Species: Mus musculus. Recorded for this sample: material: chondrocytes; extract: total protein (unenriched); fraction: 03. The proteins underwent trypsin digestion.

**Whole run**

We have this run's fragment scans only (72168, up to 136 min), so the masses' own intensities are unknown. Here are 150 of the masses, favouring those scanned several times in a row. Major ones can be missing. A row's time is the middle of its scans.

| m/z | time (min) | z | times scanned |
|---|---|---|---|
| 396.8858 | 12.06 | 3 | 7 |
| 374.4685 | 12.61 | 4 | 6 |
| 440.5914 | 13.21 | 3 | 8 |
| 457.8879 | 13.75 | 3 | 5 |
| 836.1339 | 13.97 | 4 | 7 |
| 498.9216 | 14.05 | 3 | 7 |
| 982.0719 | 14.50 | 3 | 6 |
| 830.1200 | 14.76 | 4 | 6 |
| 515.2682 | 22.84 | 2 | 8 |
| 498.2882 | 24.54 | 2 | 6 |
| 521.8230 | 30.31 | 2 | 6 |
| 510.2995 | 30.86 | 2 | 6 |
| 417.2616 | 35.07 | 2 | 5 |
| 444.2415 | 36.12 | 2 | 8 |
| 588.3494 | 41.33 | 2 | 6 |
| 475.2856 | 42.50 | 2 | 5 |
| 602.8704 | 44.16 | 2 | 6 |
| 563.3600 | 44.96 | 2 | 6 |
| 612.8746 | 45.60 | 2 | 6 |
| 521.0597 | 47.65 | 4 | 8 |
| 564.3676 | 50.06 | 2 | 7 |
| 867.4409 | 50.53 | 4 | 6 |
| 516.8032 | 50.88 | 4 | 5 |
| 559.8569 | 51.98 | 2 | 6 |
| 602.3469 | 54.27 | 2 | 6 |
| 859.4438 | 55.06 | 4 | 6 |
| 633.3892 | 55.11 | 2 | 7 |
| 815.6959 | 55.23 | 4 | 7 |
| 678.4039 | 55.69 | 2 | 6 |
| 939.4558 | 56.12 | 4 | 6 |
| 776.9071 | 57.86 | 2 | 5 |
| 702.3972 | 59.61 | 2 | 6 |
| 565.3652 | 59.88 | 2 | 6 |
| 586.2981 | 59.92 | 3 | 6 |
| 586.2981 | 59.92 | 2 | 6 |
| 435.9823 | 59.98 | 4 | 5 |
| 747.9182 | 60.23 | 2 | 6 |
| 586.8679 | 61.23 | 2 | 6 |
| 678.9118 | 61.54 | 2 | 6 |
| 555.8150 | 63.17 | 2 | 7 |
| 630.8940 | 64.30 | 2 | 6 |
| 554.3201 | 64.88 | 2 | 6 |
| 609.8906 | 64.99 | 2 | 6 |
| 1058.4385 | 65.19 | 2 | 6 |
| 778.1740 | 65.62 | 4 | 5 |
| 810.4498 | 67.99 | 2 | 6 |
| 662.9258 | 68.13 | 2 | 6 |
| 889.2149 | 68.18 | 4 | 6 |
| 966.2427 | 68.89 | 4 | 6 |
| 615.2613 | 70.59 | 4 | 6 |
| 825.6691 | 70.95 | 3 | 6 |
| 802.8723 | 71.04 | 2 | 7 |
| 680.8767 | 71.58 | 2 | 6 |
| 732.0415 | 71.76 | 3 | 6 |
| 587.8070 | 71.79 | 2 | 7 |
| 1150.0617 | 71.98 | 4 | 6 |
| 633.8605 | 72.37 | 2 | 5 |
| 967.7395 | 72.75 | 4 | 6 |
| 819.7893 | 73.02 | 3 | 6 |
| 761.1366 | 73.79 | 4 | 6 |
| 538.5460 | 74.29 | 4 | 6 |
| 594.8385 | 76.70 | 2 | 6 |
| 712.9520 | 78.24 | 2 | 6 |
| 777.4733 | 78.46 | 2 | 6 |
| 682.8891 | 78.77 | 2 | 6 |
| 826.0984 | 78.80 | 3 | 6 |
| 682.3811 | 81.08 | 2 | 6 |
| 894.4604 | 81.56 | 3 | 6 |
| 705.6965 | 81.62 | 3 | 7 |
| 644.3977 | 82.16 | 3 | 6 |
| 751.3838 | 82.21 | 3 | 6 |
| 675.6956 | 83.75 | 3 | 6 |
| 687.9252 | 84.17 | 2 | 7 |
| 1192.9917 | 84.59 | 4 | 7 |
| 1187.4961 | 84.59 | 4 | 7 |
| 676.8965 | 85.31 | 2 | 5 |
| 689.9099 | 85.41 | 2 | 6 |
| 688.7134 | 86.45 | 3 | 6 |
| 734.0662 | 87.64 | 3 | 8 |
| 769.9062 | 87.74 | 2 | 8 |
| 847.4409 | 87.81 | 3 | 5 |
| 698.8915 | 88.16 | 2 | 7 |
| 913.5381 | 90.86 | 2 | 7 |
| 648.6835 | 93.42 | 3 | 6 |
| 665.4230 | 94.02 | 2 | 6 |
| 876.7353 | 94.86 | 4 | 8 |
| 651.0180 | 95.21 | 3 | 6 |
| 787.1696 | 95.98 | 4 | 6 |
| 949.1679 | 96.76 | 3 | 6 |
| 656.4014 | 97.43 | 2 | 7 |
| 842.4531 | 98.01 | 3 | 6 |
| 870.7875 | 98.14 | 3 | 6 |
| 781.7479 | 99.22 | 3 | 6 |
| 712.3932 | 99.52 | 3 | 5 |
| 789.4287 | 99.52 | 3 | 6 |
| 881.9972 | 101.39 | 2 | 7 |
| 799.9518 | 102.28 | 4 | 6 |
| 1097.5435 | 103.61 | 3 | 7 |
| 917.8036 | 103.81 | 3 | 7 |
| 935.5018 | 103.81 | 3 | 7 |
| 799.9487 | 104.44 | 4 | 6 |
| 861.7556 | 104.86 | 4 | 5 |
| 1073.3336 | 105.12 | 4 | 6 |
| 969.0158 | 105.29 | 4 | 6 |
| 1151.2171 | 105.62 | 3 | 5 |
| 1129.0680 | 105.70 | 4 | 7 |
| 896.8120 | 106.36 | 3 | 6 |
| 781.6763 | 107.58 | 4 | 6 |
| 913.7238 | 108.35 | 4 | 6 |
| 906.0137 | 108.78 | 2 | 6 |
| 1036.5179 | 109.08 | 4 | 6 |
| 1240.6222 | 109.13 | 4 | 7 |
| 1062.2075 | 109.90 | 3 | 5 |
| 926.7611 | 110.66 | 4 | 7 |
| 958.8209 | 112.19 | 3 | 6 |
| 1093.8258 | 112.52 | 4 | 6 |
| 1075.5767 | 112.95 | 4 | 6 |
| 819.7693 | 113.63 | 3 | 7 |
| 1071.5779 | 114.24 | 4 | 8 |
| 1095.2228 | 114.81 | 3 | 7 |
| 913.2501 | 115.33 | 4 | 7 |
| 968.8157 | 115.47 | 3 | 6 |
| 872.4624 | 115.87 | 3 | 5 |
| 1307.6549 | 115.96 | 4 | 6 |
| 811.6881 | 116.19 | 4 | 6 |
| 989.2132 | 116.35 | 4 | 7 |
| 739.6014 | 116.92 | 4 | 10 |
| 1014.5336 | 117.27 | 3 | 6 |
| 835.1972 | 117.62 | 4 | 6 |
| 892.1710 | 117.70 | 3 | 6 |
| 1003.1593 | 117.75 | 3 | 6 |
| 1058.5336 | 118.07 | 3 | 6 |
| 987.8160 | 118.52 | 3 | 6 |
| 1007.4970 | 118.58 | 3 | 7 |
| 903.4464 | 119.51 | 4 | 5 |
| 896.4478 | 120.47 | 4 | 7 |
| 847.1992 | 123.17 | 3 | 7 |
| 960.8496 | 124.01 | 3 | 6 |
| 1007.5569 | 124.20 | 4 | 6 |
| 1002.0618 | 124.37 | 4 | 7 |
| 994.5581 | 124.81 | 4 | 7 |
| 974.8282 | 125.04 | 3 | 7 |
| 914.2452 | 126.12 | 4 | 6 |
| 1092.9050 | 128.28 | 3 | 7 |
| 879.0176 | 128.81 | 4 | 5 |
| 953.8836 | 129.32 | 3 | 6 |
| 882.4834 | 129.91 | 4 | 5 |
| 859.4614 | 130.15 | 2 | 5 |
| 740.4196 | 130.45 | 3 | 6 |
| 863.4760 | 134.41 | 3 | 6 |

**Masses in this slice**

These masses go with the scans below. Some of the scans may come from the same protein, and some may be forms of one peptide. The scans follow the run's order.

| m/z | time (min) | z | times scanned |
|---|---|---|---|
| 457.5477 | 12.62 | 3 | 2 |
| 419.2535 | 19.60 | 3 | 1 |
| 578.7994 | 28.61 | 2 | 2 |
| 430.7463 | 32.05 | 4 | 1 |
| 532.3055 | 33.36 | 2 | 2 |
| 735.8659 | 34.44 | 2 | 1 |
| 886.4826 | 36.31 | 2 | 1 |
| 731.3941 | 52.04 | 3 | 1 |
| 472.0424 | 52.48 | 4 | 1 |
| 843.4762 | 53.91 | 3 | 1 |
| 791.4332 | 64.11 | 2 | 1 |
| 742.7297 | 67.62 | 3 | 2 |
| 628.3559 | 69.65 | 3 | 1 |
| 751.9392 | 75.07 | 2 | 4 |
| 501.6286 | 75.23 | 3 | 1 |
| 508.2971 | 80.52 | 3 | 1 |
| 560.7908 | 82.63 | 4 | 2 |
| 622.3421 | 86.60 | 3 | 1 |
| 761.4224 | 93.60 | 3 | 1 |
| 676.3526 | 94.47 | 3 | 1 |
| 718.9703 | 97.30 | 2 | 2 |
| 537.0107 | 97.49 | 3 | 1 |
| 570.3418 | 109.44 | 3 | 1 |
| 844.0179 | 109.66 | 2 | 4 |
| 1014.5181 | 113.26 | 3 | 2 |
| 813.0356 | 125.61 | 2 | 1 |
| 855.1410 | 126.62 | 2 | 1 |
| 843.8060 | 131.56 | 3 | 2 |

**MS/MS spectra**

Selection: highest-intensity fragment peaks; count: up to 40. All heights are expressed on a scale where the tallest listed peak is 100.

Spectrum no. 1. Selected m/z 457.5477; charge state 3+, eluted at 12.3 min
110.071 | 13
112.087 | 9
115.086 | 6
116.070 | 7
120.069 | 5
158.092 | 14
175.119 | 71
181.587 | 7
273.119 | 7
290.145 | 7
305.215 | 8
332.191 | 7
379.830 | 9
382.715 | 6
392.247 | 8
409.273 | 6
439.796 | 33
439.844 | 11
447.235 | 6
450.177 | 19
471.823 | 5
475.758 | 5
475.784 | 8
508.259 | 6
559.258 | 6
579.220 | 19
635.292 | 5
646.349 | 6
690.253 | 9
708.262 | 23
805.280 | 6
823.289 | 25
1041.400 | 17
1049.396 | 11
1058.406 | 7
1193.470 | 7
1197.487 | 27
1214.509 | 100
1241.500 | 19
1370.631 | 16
What each peak is:
mz,ion
175.119,y1 +R
290.145,y2 +D
450.177,y3 +C(+57.02)
579.220,y4 +E
708.262,y5 +E
823.289,y6 +D
392.247,b1 +(+304.21)-S
332.191,b3 2+ +RD
158.092,y1-NH3
273.119,y2-NH3
690.253,y5-H2O
805.280,y6-H2O
646.349,b3-NH3
1370.631,prec
112.087,imm(R-NH3)
305.215,intact tag
Possible peptides:
* (+304.21)-SRDEEC(+57.02)DR, 99%

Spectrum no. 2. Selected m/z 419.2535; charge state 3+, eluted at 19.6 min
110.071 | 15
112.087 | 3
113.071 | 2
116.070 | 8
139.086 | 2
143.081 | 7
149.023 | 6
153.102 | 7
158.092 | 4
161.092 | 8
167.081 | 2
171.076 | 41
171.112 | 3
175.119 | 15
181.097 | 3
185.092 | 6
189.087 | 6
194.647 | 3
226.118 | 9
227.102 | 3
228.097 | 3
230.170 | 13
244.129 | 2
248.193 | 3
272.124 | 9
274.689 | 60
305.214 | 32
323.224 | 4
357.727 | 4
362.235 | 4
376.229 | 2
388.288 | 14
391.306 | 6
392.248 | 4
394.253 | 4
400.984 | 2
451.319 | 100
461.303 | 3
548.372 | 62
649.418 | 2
What each peak is: no assignments
Possible peptides: none found

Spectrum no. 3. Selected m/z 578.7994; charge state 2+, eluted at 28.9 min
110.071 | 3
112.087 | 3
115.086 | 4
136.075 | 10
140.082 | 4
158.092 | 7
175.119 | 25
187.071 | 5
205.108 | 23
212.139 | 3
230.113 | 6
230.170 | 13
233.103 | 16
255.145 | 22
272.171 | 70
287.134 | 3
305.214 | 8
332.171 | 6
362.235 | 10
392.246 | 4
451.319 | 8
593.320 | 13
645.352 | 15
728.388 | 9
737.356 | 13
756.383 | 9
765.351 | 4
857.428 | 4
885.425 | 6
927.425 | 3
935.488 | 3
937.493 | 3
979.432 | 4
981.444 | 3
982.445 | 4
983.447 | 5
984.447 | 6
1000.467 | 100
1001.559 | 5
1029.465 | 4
What each peak is:
mz,ion
175.119,y1 +R
272.171,y2 +P
765.351,y7
392.246,b1 +(+304.21)-S
593.320,b4 +SGG
756.383,b5 +Y
885.425,b6 +E
158.092,y1-NH3
255.145,y2-NH3
728.388,a5
857.428,a6
112.087,imm(R-NH3)
136.075,imm(Y)
305.214,intact tag
Possible peptides:
* (+304.21)-SSGGYEPR, 99%

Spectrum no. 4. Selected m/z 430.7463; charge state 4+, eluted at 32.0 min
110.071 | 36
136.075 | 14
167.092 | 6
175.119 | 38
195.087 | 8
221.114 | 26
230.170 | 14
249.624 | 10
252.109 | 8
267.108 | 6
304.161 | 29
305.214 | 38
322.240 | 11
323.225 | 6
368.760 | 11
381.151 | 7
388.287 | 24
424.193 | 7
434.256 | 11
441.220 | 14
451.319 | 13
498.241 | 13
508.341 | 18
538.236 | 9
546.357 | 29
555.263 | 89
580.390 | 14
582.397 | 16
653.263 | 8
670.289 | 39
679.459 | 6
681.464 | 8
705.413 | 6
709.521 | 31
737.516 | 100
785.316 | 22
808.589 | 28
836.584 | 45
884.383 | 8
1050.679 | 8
What each peak is:
mz,ion
175.119,y1 +R
304.161,y2 +E
441.220,y3 +H
221.114,y3 2+
498.241,y4 +G
249.624,y4 2+
555.263,y5 +G
670.289,y6 +N(+0.98)
785.316,y7 +D
884.383,y8 +V
737.516,b1 +(+304.21)-K(+304.21)
836.584,b2 +V
1050.679,b4 +VD
424.193,y3-NH3
538.236,y5-NH3
653.263,y6-NH3
709.521,a1
808.589,a2
167.092,int(GH-CO)
195.087,int(GH)
252.109,int(GGH)
267.108,int(HE)
381.151,int(GGHE)
110.071,imm(H)
305.214,intact tag
Possible peptides:
* (+304.21)-K(+304.21)VVDN(+0.98)GGHER, 99%

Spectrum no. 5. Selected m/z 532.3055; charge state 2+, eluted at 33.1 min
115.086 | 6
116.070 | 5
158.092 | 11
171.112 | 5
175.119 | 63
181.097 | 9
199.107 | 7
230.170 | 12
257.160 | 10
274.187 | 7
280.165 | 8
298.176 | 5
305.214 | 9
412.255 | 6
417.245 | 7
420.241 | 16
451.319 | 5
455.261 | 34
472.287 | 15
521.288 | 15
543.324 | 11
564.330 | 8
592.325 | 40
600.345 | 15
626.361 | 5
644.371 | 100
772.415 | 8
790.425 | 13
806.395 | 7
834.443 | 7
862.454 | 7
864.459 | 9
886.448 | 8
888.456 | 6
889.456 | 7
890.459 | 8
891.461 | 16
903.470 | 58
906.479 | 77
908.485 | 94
What each peak is:
mz,ion
175.119,y1 +R
274.187,y2 +V
472.287,y4 +PT
543.324,y5 +A
644.371,y6 +T
420.241,b1 +(+304.21)-D
521.288,b2 +T
592.325,b3 +A
790.425,b5 +PT
158.092,y1-NH3
257.160,y2-NH3
455.261,y4-NH3
626.361,y6-H2O
772.415,b5-H2O
564.330,a3
171.112,int(PT-CO)
181.097,int(PT-H2O)
199.107,int(PT)
280.165,int(PTV-H2O)
298.176,int(PTV)
305.214,intact tag
Possible peptides:
* (+304.21)-DTAPTVR, 98%

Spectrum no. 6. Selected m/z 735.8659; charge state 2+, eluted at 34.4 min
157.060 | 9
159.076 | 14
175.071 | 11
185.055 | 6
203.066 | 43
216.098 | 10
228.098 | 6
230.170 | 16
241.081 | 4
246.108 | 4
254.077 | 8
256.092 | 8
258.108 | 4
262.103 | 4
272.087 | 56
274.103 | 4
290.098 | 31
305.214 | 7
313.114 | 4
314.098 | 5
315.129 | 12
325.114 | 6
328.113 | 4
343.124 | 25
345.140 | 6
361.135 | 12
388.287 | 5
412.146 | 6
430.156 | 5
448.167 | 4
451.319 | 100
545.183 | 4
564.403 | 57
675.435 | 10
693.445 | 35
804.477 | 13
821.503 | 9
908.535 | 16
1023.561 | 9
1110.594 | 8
What each peak is:
mz,ion
451.319,y1 +K(+304.21)
564.403,y2 +I
693.445,y3 +E
821.503,y4 +Q
908.535,y5 +S
1023.561,y6 +D
1110.594,y7 +S
203.066,b2 +SD
290.098,b3 +S
361.135,b4 +A
448.167,b5 +S
675.435,y3-H2O
804.477,y4-NH3
185.055,b2-H2O
272.087,b3-H2O
343.124,b4-H2O
430.156,b5-H2O
545.183,b6-H2O
175.071,a2
262.103,a3
159.076,int(SA)
216.098,int(SQ)
228.098,int(SAS-H2O)
246.108,int(SAS)
256.092,int(DSA-H2O)
258.108,int(QE)
274.103,int(DSA)
345.140,int(SQE)
305.214,intact tag
Possible peptides:
* SDSASDSQEIK(+304.21), 99%

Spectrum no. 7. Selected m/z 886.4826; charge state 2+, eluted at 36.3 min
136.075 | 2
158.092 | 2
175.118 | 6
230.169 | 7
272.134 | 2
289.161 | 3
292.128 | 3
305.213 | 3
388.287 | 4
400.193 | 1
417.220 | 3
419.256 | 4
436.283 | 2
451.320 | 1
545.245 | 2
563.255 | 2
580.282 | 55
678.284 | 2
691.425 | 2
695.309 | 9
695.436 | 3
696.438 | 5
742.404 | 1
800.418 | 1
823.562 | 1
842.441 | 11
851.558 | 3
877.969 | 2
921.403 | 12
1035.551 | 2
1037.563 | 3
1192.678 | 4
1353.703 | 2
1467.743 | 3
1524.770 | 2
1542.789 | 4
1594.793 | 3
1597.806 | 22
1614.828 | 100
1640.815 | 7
What each peak is:
mz,ion
175.118,y1 +R
289.161,y3 +GG
417.220,y4 +Q
580.282,y5 +Y
695.309,y6 +D
921.403,y8 +PE
1353.703,y9 +K(+304.21)
419.256,b1 +(+304.21)-N
851.558,b2 +K(+304.21)
1192.678,b5 +PED
742.404,b7 2+ +YQ
158.092,y1-NH3
272.134,y3-NH3
400.193,y4-NH3
563.255,y5-NH3
678.284,y6-NH3
823.562,a2
877.969,prec-NH3 2+
136.075,imm(Y)
305.213,intact tag
Possible peptides:
* (+304.21)-NK(+304.21)PEDYQGGR, 99%

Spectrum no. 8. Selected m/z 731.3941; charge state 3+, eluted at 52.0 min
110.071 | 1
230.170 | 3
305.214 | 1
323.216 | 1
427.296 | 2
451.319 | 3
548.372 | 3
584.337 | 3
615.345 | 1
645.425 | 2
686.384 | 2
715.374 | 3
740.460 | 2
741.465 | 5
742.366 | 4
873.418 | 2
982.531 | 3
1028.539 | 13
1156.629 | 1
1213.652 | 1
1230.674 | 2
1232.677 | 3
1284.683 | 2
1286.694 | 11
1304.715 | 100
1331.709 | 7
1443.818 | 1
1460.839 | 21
What each peak is:
mz,ion
451.319,y1 +K(+304.21)
548.372,y2 +P
645.425,y3 +P
323.216,y3 2+
305.214,intact tag
Possible peptides:
* (+304.21)-SEGTSEQEGVAAPPPK(+304.21), 60%

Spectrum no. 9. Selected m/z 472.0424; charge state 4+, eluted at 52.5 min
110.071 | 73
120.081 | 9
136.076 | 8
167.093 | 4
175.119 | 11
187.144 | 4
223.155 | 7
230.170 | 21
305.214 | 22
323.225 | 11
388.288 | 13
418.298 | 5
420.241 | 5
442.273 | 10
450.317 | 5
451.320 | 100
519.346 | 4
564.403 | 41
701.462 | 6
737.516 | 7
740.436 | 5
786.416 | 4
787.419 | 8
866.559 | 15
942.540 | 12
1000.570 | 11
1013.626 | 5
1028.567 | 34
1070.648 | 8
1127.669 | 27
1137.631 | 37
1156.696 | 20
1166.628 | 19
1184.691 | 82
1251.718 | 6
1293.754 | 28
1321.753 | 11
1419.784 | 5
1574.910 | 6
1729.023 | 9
What each peak is:
mz,ion
451.320,y1 +K(+304.21)
564.403,y2 +I
701.462,y3 +H
737.516,b1 +(+304.21)-K(+304.21)
866.559,b2 +E
1013.626,b3 +F
1070.648,b4 +G
1127.669,b5 +G
1184.691,b6 +G
1321.753,b7 +H
1156.696,a6
1293.754,a7
110.071,imm(H)
120.081,imm(F)
305.214,intact tag
Possible peptides:
* (+304.21)-K(+304.21)EFGGGHIK(+304.21), 99%

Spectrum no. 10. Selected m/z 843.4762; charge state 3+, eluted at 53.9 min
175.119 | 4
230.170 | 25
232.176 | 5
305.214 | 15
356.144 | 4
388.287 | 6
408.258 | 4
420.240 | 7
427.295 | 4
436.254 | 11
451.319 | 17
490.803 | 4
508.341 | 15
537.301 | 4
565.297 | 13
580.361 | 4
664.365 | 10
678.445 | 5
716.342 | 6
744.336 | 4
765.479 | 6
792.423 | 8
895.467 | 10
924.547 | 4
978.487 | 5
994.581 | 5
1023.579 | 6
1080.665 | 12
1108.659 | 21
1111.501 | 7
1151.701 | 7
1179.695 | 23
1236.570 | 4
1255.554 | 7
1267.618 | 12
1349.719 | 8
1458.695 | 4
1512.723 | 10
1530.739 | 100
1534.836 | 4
What each peak is:
mz,ion
451.319,y1 +K(+304.21)
508.341,y2 +G
678.445,y4 +GL
765.479,y5 +S
994.581,y8 +AGT
1349.719,y11 +PEE
490.803,b3 2+ +(+304.21)-K(+304.21)EN
1108.659,b4 +Q
1179.695,b5 +A
1534.836,b8 +PEE
1080.665,a4
1151.701,a5
356.144,int(PEE)
305.214,intact tag
Possible peptides:
* (+304.21)-K(+304.21)ENQAPEEAGTSGLGK(+304.21), 99%

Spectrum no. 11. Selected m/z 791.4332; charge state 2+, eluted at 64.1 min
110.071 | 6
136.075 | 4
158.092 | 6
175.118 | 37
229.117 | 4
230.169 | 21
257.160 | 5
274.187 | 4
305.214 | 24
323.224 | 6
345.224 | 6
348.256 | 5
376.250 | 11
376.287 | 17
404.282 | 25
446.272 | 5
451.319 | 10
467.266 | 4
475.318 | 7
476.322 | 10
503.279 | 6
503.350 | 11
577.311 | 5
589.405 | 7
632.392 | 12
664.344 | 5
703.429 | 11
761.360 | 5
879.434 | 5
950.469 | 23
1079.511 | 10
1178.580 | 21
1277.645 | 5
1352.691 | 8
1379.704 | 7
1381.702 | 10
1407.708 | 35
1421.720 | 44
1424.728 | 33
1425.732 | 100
What each peak is:
mz,ion
175.118,y1 +R
274.187,y2 +V
345.224,y3 +A
446.272,y4 +T
577.311,y5 +M
664.344,y6 +S
879.434,y8 +TN
950.469,y9 +A
1079.511,y10 +E
1178.580,y11 +V
404.282,b1 +(+304.21)-V
503.350,b2 +V
632.392,b3 +E
703.429,b4 +A
158.092,y1-NH3
257.160,y2-NH3
761.360,y7-NH3
376.287,a1
305.214,intact tag
Possible peptides:
* (+304.21)-VVEATNSMTAVR, 99%

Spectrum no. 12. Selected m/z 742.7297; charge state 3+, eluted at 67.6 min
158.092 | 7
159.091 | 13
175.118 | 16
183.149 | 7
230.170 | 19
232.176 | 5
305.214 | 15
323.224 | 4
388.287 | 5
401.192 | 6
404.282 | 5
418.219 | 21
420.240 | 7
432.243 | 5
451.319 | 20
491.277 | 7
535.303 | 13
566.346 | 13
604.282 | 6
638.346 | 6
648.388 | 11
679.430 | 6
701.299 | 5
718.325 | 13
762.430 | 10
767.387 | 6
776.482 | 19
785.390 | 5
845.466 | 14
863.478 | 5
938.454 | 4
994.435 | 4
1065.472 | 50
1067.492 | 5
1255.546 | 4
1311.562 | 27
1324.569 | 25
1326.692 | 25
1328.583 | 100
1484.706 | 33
What each peak is:
mz,ion
451.319,y1 +K(+304.21)
566.346,y2 +D
679.430,y3 +L
776.482,y4 +P
535.303,b2 +(+304.21)-TE
648.388,b3 +L
762.430,b4 +N
863.478,b5 +T
845.466,b5-H2O
305.214,intact tag
Possible peptides:
* (+304.21)-TELNTAADSDQPLDK(+304.21), 99%
Probable second peptide in the scan: (+304.21)-DAFENGEWGR (2+, m/z 742.86): y1 175.118, y3 418.219, b2 491.277, y5 604.282, b3 638.346, y6 718.325, b4 767.387, b6 938.454, y8 994.435, y9 1065.472, b7 1067.492

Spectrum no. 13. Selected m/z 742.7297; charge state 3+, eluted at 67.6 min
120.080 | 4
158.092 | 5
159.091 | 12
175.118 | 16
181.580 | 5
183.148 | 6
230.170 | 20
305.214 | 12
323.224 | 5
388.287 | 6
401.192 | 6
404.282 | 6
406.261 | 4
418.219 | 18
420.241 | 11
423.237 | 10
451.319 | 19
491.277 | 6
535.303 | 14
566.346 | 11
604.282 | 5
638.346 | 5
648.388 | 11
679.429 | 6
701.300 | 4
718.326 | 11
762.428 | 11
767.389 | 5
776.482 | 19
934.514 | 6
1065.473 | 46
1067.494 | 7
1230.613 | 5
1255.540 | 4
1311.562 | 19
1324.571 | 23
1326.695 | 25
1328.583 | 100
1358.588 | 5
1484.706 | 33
The same precursor as scan 12 and at about the same time. The peaks in common include scan 12's b2, b3, b4, y1, y2, y3 and y4.
What each peak is:
mz,ion
451.319,y1 +K(+304.21)
566.346,y2 +D
679.429,y3 +L
776.482,y4 +P
406.261,b1 +(+304.21)-T
535.303,b2 +E
648.388,b3 +L
762.428,b4 +N
934.514,b6 +TA
305.214,intact tag
Possible peptides:
* (+304.21)-TELNTAADSDQPLDK(+304.21), 99%
Probable second peptide in the scan: (+304.21)-DAFENGEWGR (2+, m/z 742.86): y1 175.118, y3 418.219, b2 491.277, y5 604.282, b3 638.346, y6 718.326, b4 767.389, y9 1065.473, b7 1067.494

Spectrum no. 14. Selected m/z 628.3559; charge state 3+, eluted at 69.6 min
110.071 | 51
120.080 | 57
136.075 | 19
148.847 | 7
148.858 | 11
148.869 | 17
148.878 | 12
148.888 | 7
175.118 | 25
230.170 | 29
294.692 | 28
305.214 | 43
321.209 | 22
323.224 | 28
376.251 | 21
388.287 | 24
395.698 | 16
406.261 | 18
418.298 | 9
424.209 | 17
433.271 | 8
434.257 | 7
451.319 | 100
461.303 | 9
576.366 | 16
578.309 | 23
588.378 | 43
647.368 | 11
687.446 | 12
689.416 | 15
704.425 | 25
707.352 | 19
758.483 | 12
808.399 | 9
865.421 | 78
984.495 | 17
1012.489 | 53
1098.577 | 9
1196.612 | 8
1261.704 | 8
What each peak is:
mz,ion
451.319,y1 +K(+304.21)
588.378,y2 +H
294.692,y2 2+
687.446,y3 +V
758.483,y4 +A
376.251,b1 +(+304.21)-A
578.309,b3 +SD
707.352,b4 +E
808.399,b5 +T
865.421,b6 +G
1012.489,b7 +F
1196.612,b9 +IA
984.495,a7
110.071,imm(H)
120.080,imm(F)
305.214,intact tag
Possible peptides:
* (+304.21)-ASDETGFIAVHK(+304.21), 99%

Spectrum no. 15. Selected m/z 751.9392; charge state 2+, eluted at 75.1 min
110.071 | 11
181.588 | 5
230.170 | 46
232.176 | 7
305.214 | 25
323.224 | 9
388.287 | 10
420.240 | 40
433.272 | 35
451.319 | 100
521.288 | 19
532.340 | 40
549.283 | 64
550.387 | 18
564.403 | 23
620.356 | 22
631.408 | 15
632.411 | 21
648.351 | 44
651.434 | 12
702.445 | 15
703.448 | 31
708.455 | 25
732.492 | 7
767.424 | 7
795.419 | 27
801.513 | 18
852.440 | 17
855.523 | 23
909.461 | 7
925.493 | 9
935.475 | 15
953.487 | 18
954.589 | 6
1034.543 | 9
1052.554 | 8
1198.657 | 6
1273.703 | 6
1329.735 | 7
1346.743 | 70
What each peak is:
mz,ion
451.319,y1 +K(+304.21)
550.387,y2 +V
651.434,y3 +T
708.455,y4 +G
855.523,y5 +F
954.589,y6 +V
420.240,b1 +(+304.21)-D
549.283,b2 +E
648.351,b3 +V
795.419,b4 +F
852.440,b5 +G
953.487,b6 +T
1052.554,b7 +V
935.475,b6-H2O
1034.543,b7-H2O
521.288,a2
620.356,a3
767.424,a4
925.493,a6
305.214,intact tag
Possible peptides:
* (+304.21)-DEVFGTVK(+304.21), 99%
Probable second peptide in the scan: (+304.21)-QVVAVTGDGTNDGPALK(+304.21) (3+, m/z 750.76): b2 532.340, y2 564.403, b3 631.408, b4 702.445, y4 732.492, b5 801.513

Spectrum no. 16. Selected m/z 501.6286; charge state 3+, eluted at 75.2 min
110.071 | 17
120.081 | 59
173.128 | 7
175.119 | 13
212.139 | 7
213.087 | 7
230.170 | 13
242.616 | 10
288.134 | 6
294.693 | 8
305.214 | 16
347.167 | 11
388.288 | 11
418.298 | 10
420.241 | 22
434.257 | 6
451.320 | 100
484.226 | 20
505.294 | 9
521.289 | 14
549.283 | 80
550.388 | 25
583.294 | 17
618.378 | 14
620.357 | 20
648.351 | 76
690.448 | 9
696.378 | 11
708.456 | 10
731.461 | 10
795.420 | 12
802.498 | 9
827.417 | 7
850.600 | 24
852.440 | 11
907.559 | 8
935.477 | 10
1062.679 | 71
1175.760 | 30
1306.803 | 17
The same neutral mass as scan 15, at another charge and at about the same time. Shared peaks include scan 15's b1, b2, b3, b4, b5, y1, y2 and y4.
What each peak is:
mz,ion
451.320,y1 +K(+304.21)
550.388,y2 +V
708.456,y4 +GT
420.241,b1 +(+304.21)-D
549.283,b2 +E
648.351,b3 +V
795.420,b4 +F
852.440,b5 +G
690.448,y4-H2O
935.477,b6-H2O
521.289,a2
620.357,a3
120.081,imm(F)
305.214,intact tag
Possible peptides:
* (+304.21)-DEVFGTVK(+304.21), 99%
Probable second peptide in the scan: (+304.21)-LK(+304.21)PDIMIVHGDR (4+, m/z 501.30): y1 175.119, y3 347.167, y4 484.226, y5 583.294, y6 696.378, y7 827.417, b2 850.600, b4 1062.679, b5 1175.760, b6 1306.803

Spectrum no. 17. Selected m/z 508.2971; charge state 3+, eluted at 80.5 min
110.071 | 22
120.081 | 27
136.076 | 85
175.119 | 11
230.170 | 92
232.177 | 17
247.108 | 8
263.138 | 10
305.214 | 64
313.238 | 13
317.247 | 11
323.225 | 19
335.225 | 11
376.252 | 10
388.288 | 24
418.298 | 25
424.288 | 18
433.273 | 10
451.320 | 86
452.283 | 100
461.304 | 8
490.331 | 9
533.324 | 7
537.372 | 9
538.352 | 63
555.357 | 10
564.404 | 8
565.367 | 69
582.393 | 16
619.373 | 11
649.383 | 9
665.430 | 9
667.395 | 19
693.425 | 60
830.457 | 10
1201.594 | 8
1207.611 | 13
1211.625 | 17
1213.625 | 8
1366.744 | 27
What each peak is:
mz,ion
451.320,y1 +K(+304.21)
538.352,y2 +S
667.395,y3 +E
830.457,y4 +Y
452.283,b1 +(+304.21)-F
565.367,b2 +L
693.425,b3 +Q
649.383,y3-H2O
424.288,a1
537.372,a2
665.430,a3
120.081,imm(F)
136.076,imm(Y)
305.214,intact tag
Possible peptides:
* (+304.21)-FLQYESK(+304.21), 99%

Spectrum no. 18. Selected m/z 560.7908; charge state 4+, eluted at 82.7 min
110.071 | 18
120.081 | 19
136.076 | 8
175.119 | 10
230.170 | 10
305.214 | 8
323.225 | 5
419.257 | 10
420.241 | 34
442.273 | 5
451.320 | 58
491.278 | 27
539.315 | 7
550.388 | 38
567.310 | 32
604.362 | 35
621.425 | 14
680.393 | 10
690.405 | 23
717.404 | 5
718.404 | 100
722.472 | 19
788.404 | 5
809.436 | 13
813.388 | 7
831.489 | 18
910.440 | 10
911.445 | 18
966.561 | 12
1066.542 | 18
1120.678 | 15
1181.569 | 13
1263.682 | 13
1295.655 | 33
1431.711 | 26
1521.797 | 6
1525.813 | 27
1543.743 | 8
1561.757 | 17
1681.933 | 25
What each peak is:
mz,ion
175.119,y1 +R
813.388,y7
910.440,y8 +P
1066.542,y9 +R
1181.569,y10 +D
1431.711,y12 +HL
420.241,b1 +(+304.21)-D
567.310,b2 +F
680.393,b3 +I
809.436,b4 +E
539.315,a2
110.071,imm(H)
120.081,imm(F)
136.076,imm(Y)
305.214,intact tag
Possible peptides:
* (+304.21)-DFIEHLDRPPGSSYFR, 99%
Probable second peptide in the scan: (+304.21)-DALNIETAVK(+304.21) (3+, m/z 561.34): y1 451.320, b2 491.278, y2 550.388, b3 604.362, y3 621.425, b4 718.404, y4 722.472, b5 831.489

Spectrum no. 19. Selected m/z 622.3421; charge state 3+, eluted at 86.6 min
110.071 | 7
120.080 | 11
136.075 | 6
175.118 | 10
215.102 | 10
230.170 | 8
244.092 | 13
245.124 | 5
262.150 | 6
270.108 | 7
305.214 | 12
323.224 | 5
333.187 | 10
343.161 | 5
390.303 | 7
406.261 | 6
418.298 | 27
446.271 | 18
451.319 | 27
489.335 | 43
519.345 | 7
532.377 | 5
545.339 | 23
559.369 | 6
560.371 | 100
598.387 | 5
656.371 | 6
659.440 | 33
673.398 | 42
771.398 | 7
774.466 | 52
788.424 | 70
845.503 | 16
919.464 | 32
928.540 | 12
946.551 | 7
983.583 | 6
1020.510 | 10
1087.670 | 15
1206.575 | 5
What each peak is:
mz,ion
175.118,y1 +R
262.150,y2 +S
333.187,y3 +A
446.271,y4 +L
545.339,y5 +V
673.398,y6 +Q
788.424,y7 +N(+0.98)
919.464,y8 +M
1020.510,y9 +T
1206.575,y11 +DA
418.298,b1 +(+304.21)-L
489.335,b2 +A
560.371,b3 +A
659.440,b4 +V
774.466,b5 +D
845.503,b6 +A
946.551,b7 +T
245.124,y2-NH3
656.371,y6-NH3
771.398,y7-NH3
928.540,b7-H2O
390.303,a1
532.377,a3
215.102,int(VD)
244.092,int(N(+0.98)Q)
343.161,int(N(+0.98)QV)
305.214,intact tag
Possible peptides:
* (+304.21)-LAAVDATMN(+0.98)QVLASR, 99%

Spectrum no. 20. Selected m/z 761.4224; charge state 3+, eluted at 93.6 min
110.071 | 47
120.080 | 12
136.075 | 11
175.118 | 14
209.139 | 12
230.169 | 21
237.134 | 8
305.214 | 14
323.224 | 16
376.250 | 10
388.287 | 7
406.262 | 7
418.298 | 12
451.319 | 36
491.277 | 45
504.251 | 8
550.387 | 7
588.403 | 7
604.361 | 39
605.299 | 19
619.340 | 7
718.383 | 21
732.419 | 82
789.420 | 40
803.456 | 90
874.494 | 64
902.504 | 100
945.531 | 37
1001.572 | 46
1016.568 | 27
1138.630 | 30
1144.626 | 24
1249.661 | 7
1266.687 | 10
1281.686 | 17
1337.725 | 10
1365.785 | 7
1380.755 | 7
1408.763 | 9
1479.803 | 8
What each peak is:
mz,ion
175.118,y1 +R
504.251,y6
605.299,y7 +T
718.383,y8 +L
789.420,y9 +A
902.504,y10 +L
1001.572,y11 +V
1138.630,y12 +H
1266.687,y13 +Q
1337.725,y14 +A
1408.763,y15 +A
1479.803,y16 +A
376.250,b1 +(+304.21)-A
491.277,b2 +D
604.361,b3 +L
732.419,b4 +Q
803.456,b5 +A
874.494,b6 +A
945.531,b7 +A
1016.568,b8 +A
1144.626,b9 +Q
1281.686,b10 +H
1380.755,b11 +V
1249.661,y13-NH3
209.139,int(HV-CO)
237.134,int(HV)
110.071,imm(H)
305.214,intact tag
Possible peptides:
* (+304.21)-ADLQAAAAQHVLALTGAGSGR, 99%

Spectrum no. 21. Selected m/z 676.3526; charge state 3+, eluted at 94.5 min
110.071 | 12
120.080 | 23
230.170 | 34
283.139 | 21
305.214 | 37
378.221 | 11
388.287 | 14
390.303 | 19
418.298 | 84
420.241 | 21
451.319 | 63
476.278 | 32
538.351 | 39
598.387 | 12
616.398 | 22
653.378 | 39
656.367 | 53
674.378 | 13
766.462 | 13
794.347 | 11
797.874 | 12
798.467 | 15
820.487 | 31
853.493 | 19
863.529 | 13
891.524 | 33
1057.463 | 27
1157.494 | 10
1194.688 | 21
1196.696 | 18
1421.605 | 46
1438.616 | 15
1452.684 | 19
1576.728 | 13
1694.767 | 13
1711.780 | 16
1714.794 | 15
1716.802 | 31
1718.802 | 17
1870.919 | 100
What each peak is: no assignments
Possible peptides: no confident match

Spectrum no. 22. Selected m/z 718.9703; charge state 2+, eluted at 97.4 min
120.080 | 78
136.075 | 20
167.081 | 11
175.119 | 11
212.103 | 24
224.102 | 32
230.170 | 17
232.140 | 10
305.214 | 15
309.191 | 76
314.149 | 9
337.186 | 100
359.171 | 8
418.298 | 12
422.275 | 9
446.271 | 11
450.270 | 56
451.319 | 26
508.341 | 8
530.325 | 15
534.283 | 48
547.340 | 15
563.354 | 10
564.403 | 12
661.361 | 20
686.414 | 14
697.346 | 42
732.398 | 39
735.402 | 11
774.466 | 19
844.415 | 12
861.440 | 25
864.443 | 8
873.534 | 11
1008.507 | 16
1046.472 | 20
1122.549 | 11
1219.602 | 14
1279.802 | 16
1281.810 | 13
What each peak is:
mz,ion
451.319,y1 +K(+304.21)
564.403,y2 +L
418.298,b1 +(+304.21)-L
547.340,b2 +E
774.466,b4 +IN
873.534,b5 +V
305.214,intact tag
Possible peptides:
* (+304.21)-LEINVLK(+304.21), 90%

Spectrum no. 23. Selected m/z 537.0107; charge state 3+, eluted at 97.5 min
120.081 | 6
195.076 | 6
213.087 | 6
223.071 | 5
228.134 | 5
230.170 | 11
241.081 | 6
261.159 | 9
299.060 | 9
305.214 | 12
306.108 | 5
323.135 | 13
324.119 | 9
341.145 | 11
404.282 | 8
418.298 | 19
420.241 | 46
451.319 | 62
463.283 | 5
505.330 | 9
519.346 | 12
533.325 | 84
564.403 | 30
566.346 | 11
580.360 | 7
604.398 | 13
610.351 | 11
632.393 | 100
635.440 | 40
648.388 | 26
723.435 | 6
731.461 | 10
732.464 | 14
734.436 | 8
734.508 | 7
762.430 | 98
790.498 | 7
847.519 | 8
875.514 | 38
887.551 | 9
What each peak is:
mz,ion
451.319,y1 +K(+304.21)
564.403,y2 +L
635.440,y3 +A
734.508,y4 +V
418.298,b1 +(+304.21)-L
519.346,b2 +T
648.388,b3 +E
762.430,b4 +N
875.514,b5 +L
734.436,a4
847.519,a5
228.134,int(NL)
305.214,intact tag
Possible peptides:
* (+304.21)-LTENLVALK(+304.21), 99%

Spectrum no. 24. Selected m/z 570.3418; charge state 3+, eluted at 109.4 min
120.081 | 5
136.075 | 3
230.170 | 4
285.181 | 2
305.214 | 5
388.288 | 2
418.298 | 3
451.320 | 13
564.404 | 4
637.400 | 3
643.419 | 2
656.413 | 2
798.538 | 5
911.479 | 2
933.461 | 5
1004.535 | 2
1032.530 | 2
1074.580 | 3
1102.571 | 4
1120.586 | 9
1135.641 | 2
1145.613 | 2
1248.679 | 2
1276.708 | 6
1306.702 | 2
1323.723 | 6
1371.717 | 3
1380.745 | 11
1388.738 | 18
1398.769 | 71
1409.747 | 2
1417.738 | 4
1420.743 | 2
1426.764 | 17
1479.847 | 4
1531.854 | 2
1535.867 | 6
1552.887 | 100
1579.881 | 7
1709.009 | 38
What each peak is:
mz,ion
451.320,y1 +K(+304.21)
564.404,y2 +L
933.461,b5
1032.530,b6 +V
1145.613,b7 +L
1004.535,a6
1709.009,prec
136.075,imm(Y)
305.214,intact tag
Possible peptides:
* (+304.21)-NSYLEVLLK(+304.21) and a sodium ion in place of a proton (+21.982 Da), position not fixed by the fragments, 40%

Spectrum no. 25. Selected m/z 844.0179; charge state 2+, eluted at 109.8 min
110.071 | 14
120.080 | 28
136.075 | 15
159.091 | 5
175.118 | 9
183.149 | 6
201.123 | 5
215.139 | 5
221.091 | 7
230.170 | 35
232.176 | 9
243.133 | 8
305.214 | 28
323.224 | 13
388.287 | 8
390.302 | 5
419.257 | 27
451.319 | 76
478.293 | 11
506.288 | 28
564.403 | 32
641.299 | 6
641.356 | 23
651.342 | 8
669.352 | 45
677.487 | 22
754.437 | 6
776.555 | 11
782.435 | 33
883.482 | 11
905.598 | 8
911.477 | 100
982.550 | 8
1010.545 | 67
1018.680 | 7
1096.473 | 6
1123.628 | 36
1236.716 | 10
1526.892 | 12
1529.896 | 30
What each peak is:
mz,ion
451.319,y1 +K(+304.21)
564.403,y2 +L
677.487,y3 +L
776.555,y4 +V
905.598,y5 +E
1018.680,y6 +L
419.257,b1 +(+304.21)-N
506.288,b2 +S
669.352,b3 +Y
782.435,b4 +L
911.477,b5 +E
1010.545,b6 +V
1123.628,b7 +L
1236.716,b8 +L
651.342,b3-H2O
478.293,a2
641.356,a3
754.437,a4
883.482,a5
982.550,a6
215.139,int(LE-CO)
243.133,int(LE)
136.075,imm(Y)
305.214,intact tag
Possible peptides:
* (+304.21)-NSYLEVLLK(+304.21), 99%

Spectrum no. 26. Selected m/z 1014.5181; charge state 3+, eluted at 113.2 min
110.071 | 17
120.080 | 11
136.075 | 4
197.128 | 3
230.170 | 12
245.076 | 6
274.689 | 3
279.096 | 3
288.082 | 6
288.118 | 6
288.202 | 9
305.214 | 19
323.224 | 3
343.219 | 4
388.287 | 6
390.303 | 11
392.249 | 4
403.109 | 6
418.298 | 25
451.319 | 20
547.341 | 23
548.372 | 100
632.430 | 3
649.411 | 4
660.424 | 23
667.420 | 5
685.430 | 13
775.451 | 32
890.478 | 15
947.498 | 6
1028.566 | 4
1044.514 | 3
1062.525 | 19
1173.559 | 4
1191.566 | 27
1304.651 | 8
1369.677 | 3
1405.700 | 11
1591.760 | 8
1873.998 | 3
What each peak is:
mz,ion
451.319,y1 +K(+304.21)
548.372,y2 +P
274.689,y2 2+
685.430,y3 +H
343.219,y3 2+
1028.566,y6 +DEV
1191.566,y18 2+
418.298,b1 +(+304.21)-I
547.341,b2 +E
660.424,b3 +I
775.451,b4 +D
667.420,y3-H2O
1044.514,b7-NH3
1173.559,b8-NH3
390.303,a1
632.430,a3
245.076,int(DE)
279.096,int(YD)
288.118,int(TAD)
110.071,imm(H)
120.080,imm(F)
136.075,imm(Y)
305.214,intact tag
Possible peptides:
* (+304.21)-IEIDNGDELTADFLYDEVHPK(+304.21), 85%

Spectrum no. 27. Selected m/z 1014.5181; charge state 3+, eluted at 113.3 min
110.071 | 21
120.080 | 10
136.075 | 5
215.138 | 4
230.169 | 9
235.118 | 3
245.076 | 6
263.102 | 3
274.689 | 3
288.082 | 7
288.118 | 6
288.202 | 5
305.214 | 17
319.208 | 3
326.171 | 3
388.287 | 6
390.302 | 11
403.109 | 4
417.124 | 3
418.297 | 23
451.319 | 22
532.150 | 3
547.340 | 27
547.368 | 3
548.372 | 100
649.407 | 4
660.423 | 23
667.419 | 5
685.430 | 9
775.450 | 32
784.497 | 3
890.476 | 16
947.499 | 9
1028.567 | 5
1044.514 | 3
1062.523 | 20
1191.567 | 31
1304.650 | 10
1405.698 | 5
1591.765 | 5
Same precursor as scan 26 and at about the same time. Recurring here: scan 26's b3, b4, y1, y2, y2 2+, y3, y6 and y18 2+.
What each peak is:
mz,ion
451.319,y1 +K(+304.21)
548.372,y2 +P
274.689,y2 2+
685.430,y3 +H
784.497,y4 +V
1028.567,y6 +DE
1191.567,y18 2+
418.297,b1 +(+304.21)-I
547.340,b2 +E
660.423,b3 +I
775.450,b4 +D
667.419,y3-H2O
1044.514,b7-NH3
390.302,a1
215.138,int(LT)
235.118,int(HP)
245.076,int(DE)
263.102,int(DF)
288.118,int(TAD)
110.071,imm(H)
120.080,imm(F)
136.075,imm(Y)
305.214,intact tag
Possible peptides:
* (+304.21)-IEIDNGDELTADFLYDEVHPK(+304.21), 90%

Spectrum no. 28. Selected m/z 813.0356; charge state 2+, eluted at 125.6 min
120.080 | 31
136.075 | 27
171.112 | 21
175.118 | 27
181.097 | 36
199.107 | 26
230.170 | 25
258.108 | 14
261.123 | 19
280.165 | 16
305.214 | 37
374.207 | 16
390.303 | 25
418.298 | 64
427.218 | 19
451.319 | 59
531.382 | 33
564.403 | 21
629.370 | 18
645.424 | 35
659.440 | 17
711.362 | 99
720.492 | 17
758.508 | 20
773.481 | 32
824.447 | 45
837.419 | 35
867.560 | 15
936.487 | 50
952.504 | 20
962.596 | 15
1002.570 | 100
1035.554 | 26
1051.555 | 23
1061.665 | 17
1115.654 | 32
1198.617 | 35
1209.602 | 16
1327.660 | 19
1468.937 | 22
What each peak is:
mz,ion
451.319,y1 +K(+304.21)
564.403,y2 +I
720.492,y4 +GV
867.560,y5 +F
418.298,b1 +(+304.21)-I
531.382,b2 +L
645.424,b3 +N
758.508,b4 +I
962.596,b6 +FG
1061.665,b7 +V
390.303,a1
120.080,imm(F)
305.214,intact tag
Possible peptides:
* (+304.21)-ILNIFGVIK(+304.21), 99%
Probable second peptide in the scan: (+304.21)-SFGDLQEQILPYLVGVAQR (3+, m/z 813.12): y1 175.118, y6 629.370, b4 711.362, b5 824.447, b6 952.504, y9 1002.570, y10 1115.654, b8 1209.602

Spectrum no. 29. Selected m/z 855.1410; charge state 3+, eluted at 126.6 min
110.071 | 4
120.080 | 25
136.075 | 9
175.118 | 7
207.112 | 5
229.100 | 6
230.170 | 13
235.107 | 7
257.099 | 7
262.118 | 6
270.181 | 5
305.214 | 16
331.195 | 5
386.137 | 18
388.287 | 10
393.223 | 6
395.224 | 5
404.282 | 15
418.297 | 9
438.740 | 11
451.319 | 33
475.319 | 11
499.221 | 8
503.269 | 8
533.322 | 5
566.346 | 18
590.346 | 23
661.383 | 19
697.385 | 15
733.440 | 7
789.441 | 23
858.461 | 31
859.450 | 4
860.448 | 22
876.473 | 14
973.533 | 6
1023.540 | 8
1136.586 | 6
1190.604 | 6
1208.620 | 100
What each peak is:
mz,ion
451.319,y1 +K(+304.21)
566.346,y2 +D
697.385,y3 +M
860.448,y4 +Y
973.533,y5 +I
404.282,b1 +(+304.21)-V
475.319,b2 +A
590.346,b3 +N(+0.98)
661.383,b4 +A
789.441,b5 +Q
876.473,b6 +S
1023.540,b7 +F
1208.620,b9 +NA
858.461,b6-H2O
859.450,b6-NH3
1190.604,b9-H2O
207.112,int(SF-CO)
235.107,int(SF)
262.118,int(FN)
270.181,int(IGV)
120.080,imm(F)
136.075,imm(Y)
305.214,intact tag
Possible peptides:
* (+304.21)-VAN(+0.98)AQSFNAIGVLIYMDK(+304.21), 99%

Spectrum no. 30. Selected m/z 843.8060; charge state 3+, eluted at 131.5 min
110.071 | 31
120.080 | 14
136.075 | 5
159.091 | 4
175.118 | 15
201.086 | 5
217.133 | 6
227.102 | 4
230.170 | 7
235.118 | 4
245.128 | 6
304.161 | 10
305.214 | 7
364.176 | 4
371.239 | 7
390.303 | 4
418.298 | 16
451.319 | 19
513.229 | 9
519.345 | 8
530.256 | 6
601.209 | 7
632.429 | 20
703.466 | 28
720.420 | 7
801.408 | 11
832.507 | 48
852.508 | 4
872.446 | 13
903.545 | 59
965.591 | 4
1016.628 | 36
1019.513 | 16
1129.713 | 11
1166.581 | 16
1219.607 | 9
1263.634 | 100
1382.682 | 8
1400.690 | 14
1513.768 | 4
What each peak is:
mz,ion
175.118,y1 +R
304.161,y2 +E
530.256,y4 +PE
801.408,y7 +GLT
872.446,y8 +A
1019.513,y9 +F
1166.581,y10 +F
1263.634,y11 +P
1400.690,y12 +H
1513.768,y13 +L
418.298,b1 +(+304.21)-I
519.345,b2 +T
632.429,b3 +L
703.466,b4 +A
832.507,b5 +E
903.545,b6 +A
1016.628,b7 +L
1129.713,b8 +L
513.229,y4-NH3
1382.682,y12-H2O
390.303,a1
201.086,int(AE)
217.133,int(PF-CO)
227.102,int(PE)
235.118,int(HP)
245.128,int(PF)
110.071,imm(H)
120.080,imm(F)
305.214,intact tag
Possible peptides:
* (+304.21)-ITLAEALLHPFFAGLTPEER, 99%

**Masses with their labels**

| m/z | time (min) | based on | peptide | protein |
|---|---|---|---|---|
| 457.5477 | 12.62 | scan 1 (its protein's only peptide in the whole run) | (+304.21)-SRDEEC(+57.02)DR | Brwd1 (rests on one peptide) |
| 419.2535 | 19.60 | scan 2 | unknown | - |
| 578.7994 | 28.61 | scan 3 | (+304.21)-SSGGYEPR | Fus |
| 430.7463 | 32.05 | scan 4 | (+304.21)-K(+304.21)VVDN(+0.98)GGHER | Atrx |
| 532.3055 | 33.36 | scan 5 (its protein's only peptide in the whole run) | (+304.21)-DTAPTVR | Vcf1 (rests on one peptide) |
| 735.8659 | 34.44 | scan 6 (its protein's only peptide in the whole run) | SDSASDSQEIK(+304.21) | Nmt2 (rests on one peptide) |
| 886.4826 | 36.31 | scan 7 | (+304.21)-NK(+304.21)PEDYQGGR | Pdia6 |
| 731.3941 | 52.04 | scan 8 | (+304.21)-SEGTSEQEGVAAPPPK(+304.21) (uncertain) | Inppl1, if the peptide is right |
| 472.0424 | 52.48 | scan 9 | (+304.21)-K(+304.21)EFGGGHIK(+304.21) | Twf1 (or a close relative) |
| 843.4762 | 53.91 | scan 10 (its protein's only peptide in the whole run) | (+304.21)-K(+304.21)ENQAPEEAGTSGLGK(+304.21) | Pclaf (rests on one peptide) |
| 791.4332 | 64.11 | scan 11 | (+304.21)-VVEATNSMTAVR | Atrx |
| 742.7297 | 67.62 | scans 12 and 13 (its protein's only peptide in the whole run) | (+304.21)-TELNTAADSDQPLDK(+304.21) | Paxbp1 (rests on one peptide) |
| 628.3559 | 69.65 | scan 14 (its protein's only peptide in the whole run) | (+304.21)-ASDETGFIAVHK(+304.21) | Ephx2 (rests on one peptide) |
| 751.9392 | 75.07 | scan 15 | (+304.21)-DEVFGTVK(+304.21) | Twf1 |
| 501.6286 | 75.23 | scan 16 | (+304.21)-DEVFGTVK(+304.21) | Twf1 |
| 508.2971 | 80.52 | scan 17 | (+304.21)-FLQYESK(+304.21) | Cdk17 |
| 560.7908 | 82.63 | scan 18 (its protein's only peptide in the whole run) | (+304.21)-DFIEHLDRPPGSSYFR | Rabl6 (rests on one peptide) |
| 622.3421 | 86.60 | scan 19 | (+304.21)-LAAVDATMN(+0.98)QVLASR | a variant or close relative of Pdia6 |
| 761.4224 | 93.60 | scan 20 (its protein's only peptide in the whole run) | (+304.21)-ADLQAAAAQHVLALTGAGSGR | Hgh1 (rests on one peptide) |
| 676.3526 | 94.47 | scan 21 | unknown | - |
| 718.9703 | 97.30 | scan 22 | (+304.21)-LEINVLK(+304.21) | Clk3 |
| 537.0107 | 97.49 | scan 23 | (+304.21)-LTENLVALK(+304.21) | Cdk17 (or a close relative) |
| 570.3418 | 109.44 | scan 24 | (+304.21)-NSYLEVLLK(+304.21) with a sodium ion in place of a proton (+21.982 Da) (unlocalised) (only a guess) | Pdia6, if the peptide is right |
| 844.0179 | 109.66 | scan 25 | (+304.21)-NSYLEVLLK(+304.21) | Pdia6 |
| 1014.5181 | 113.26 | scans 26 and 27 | (+304.21)-IEIDNGDELTADFLYDEVHPK(+304.21) | Twf1 |
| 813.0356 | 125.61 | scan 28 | (+304.21)-ILNIFGVIK(+304.21) | Tfrc |
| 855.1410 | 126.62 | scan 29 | (+304.21)-VAN(+0.98)AQSFNAIGVLIYMDK(+304.21) | Tfrc |
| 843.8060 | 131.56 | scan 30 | (+304.21)-ITLAEALLHPFFAGLTPEER | Clk3 |

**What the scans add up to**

- Scans 4 and 11: 2 peptides of Transcriptional regulator ATRX (Atrx, Q61687). These scans cover residues 837-846 and 2318-2329 of its 2476 residues.
- Scans 7, 19 and 25: 3 peptides of Protein disulfide-isomerase A6 (Pdia6, Q922R8) or of its close relatives. Scan 24 may belong here too.
- Scans 9, 15, 16, 26 and 27: 3 peptides of Twinfilin-1 (Twf1, Q91YR1). These scans cover residues 110-126 and 295-315 of its 350 residues. 1 of the peptides could also come from a close relative.
- Scans 17 and 23: 2 peptides of Cyclin-dependent kinase 17 (Cdk17, Q8K0D0). These scans cover residues 213-221 and 453-459 of its 523 residues. 1 of the peptides could also come from a close relative.
- Scans 22 and 30: 2 peptides of Dual specificity protein kinase CLK3 (Clk3, O35492). These scans cover residues 200-206 and 461-480 of its 490 residues.
- Scans 28 and 29: 2 peptides of Transferrin receptor protein 1 (Tfrc, Q62351). These scans cover residues 270-287 and 388-396 of its 763 residues.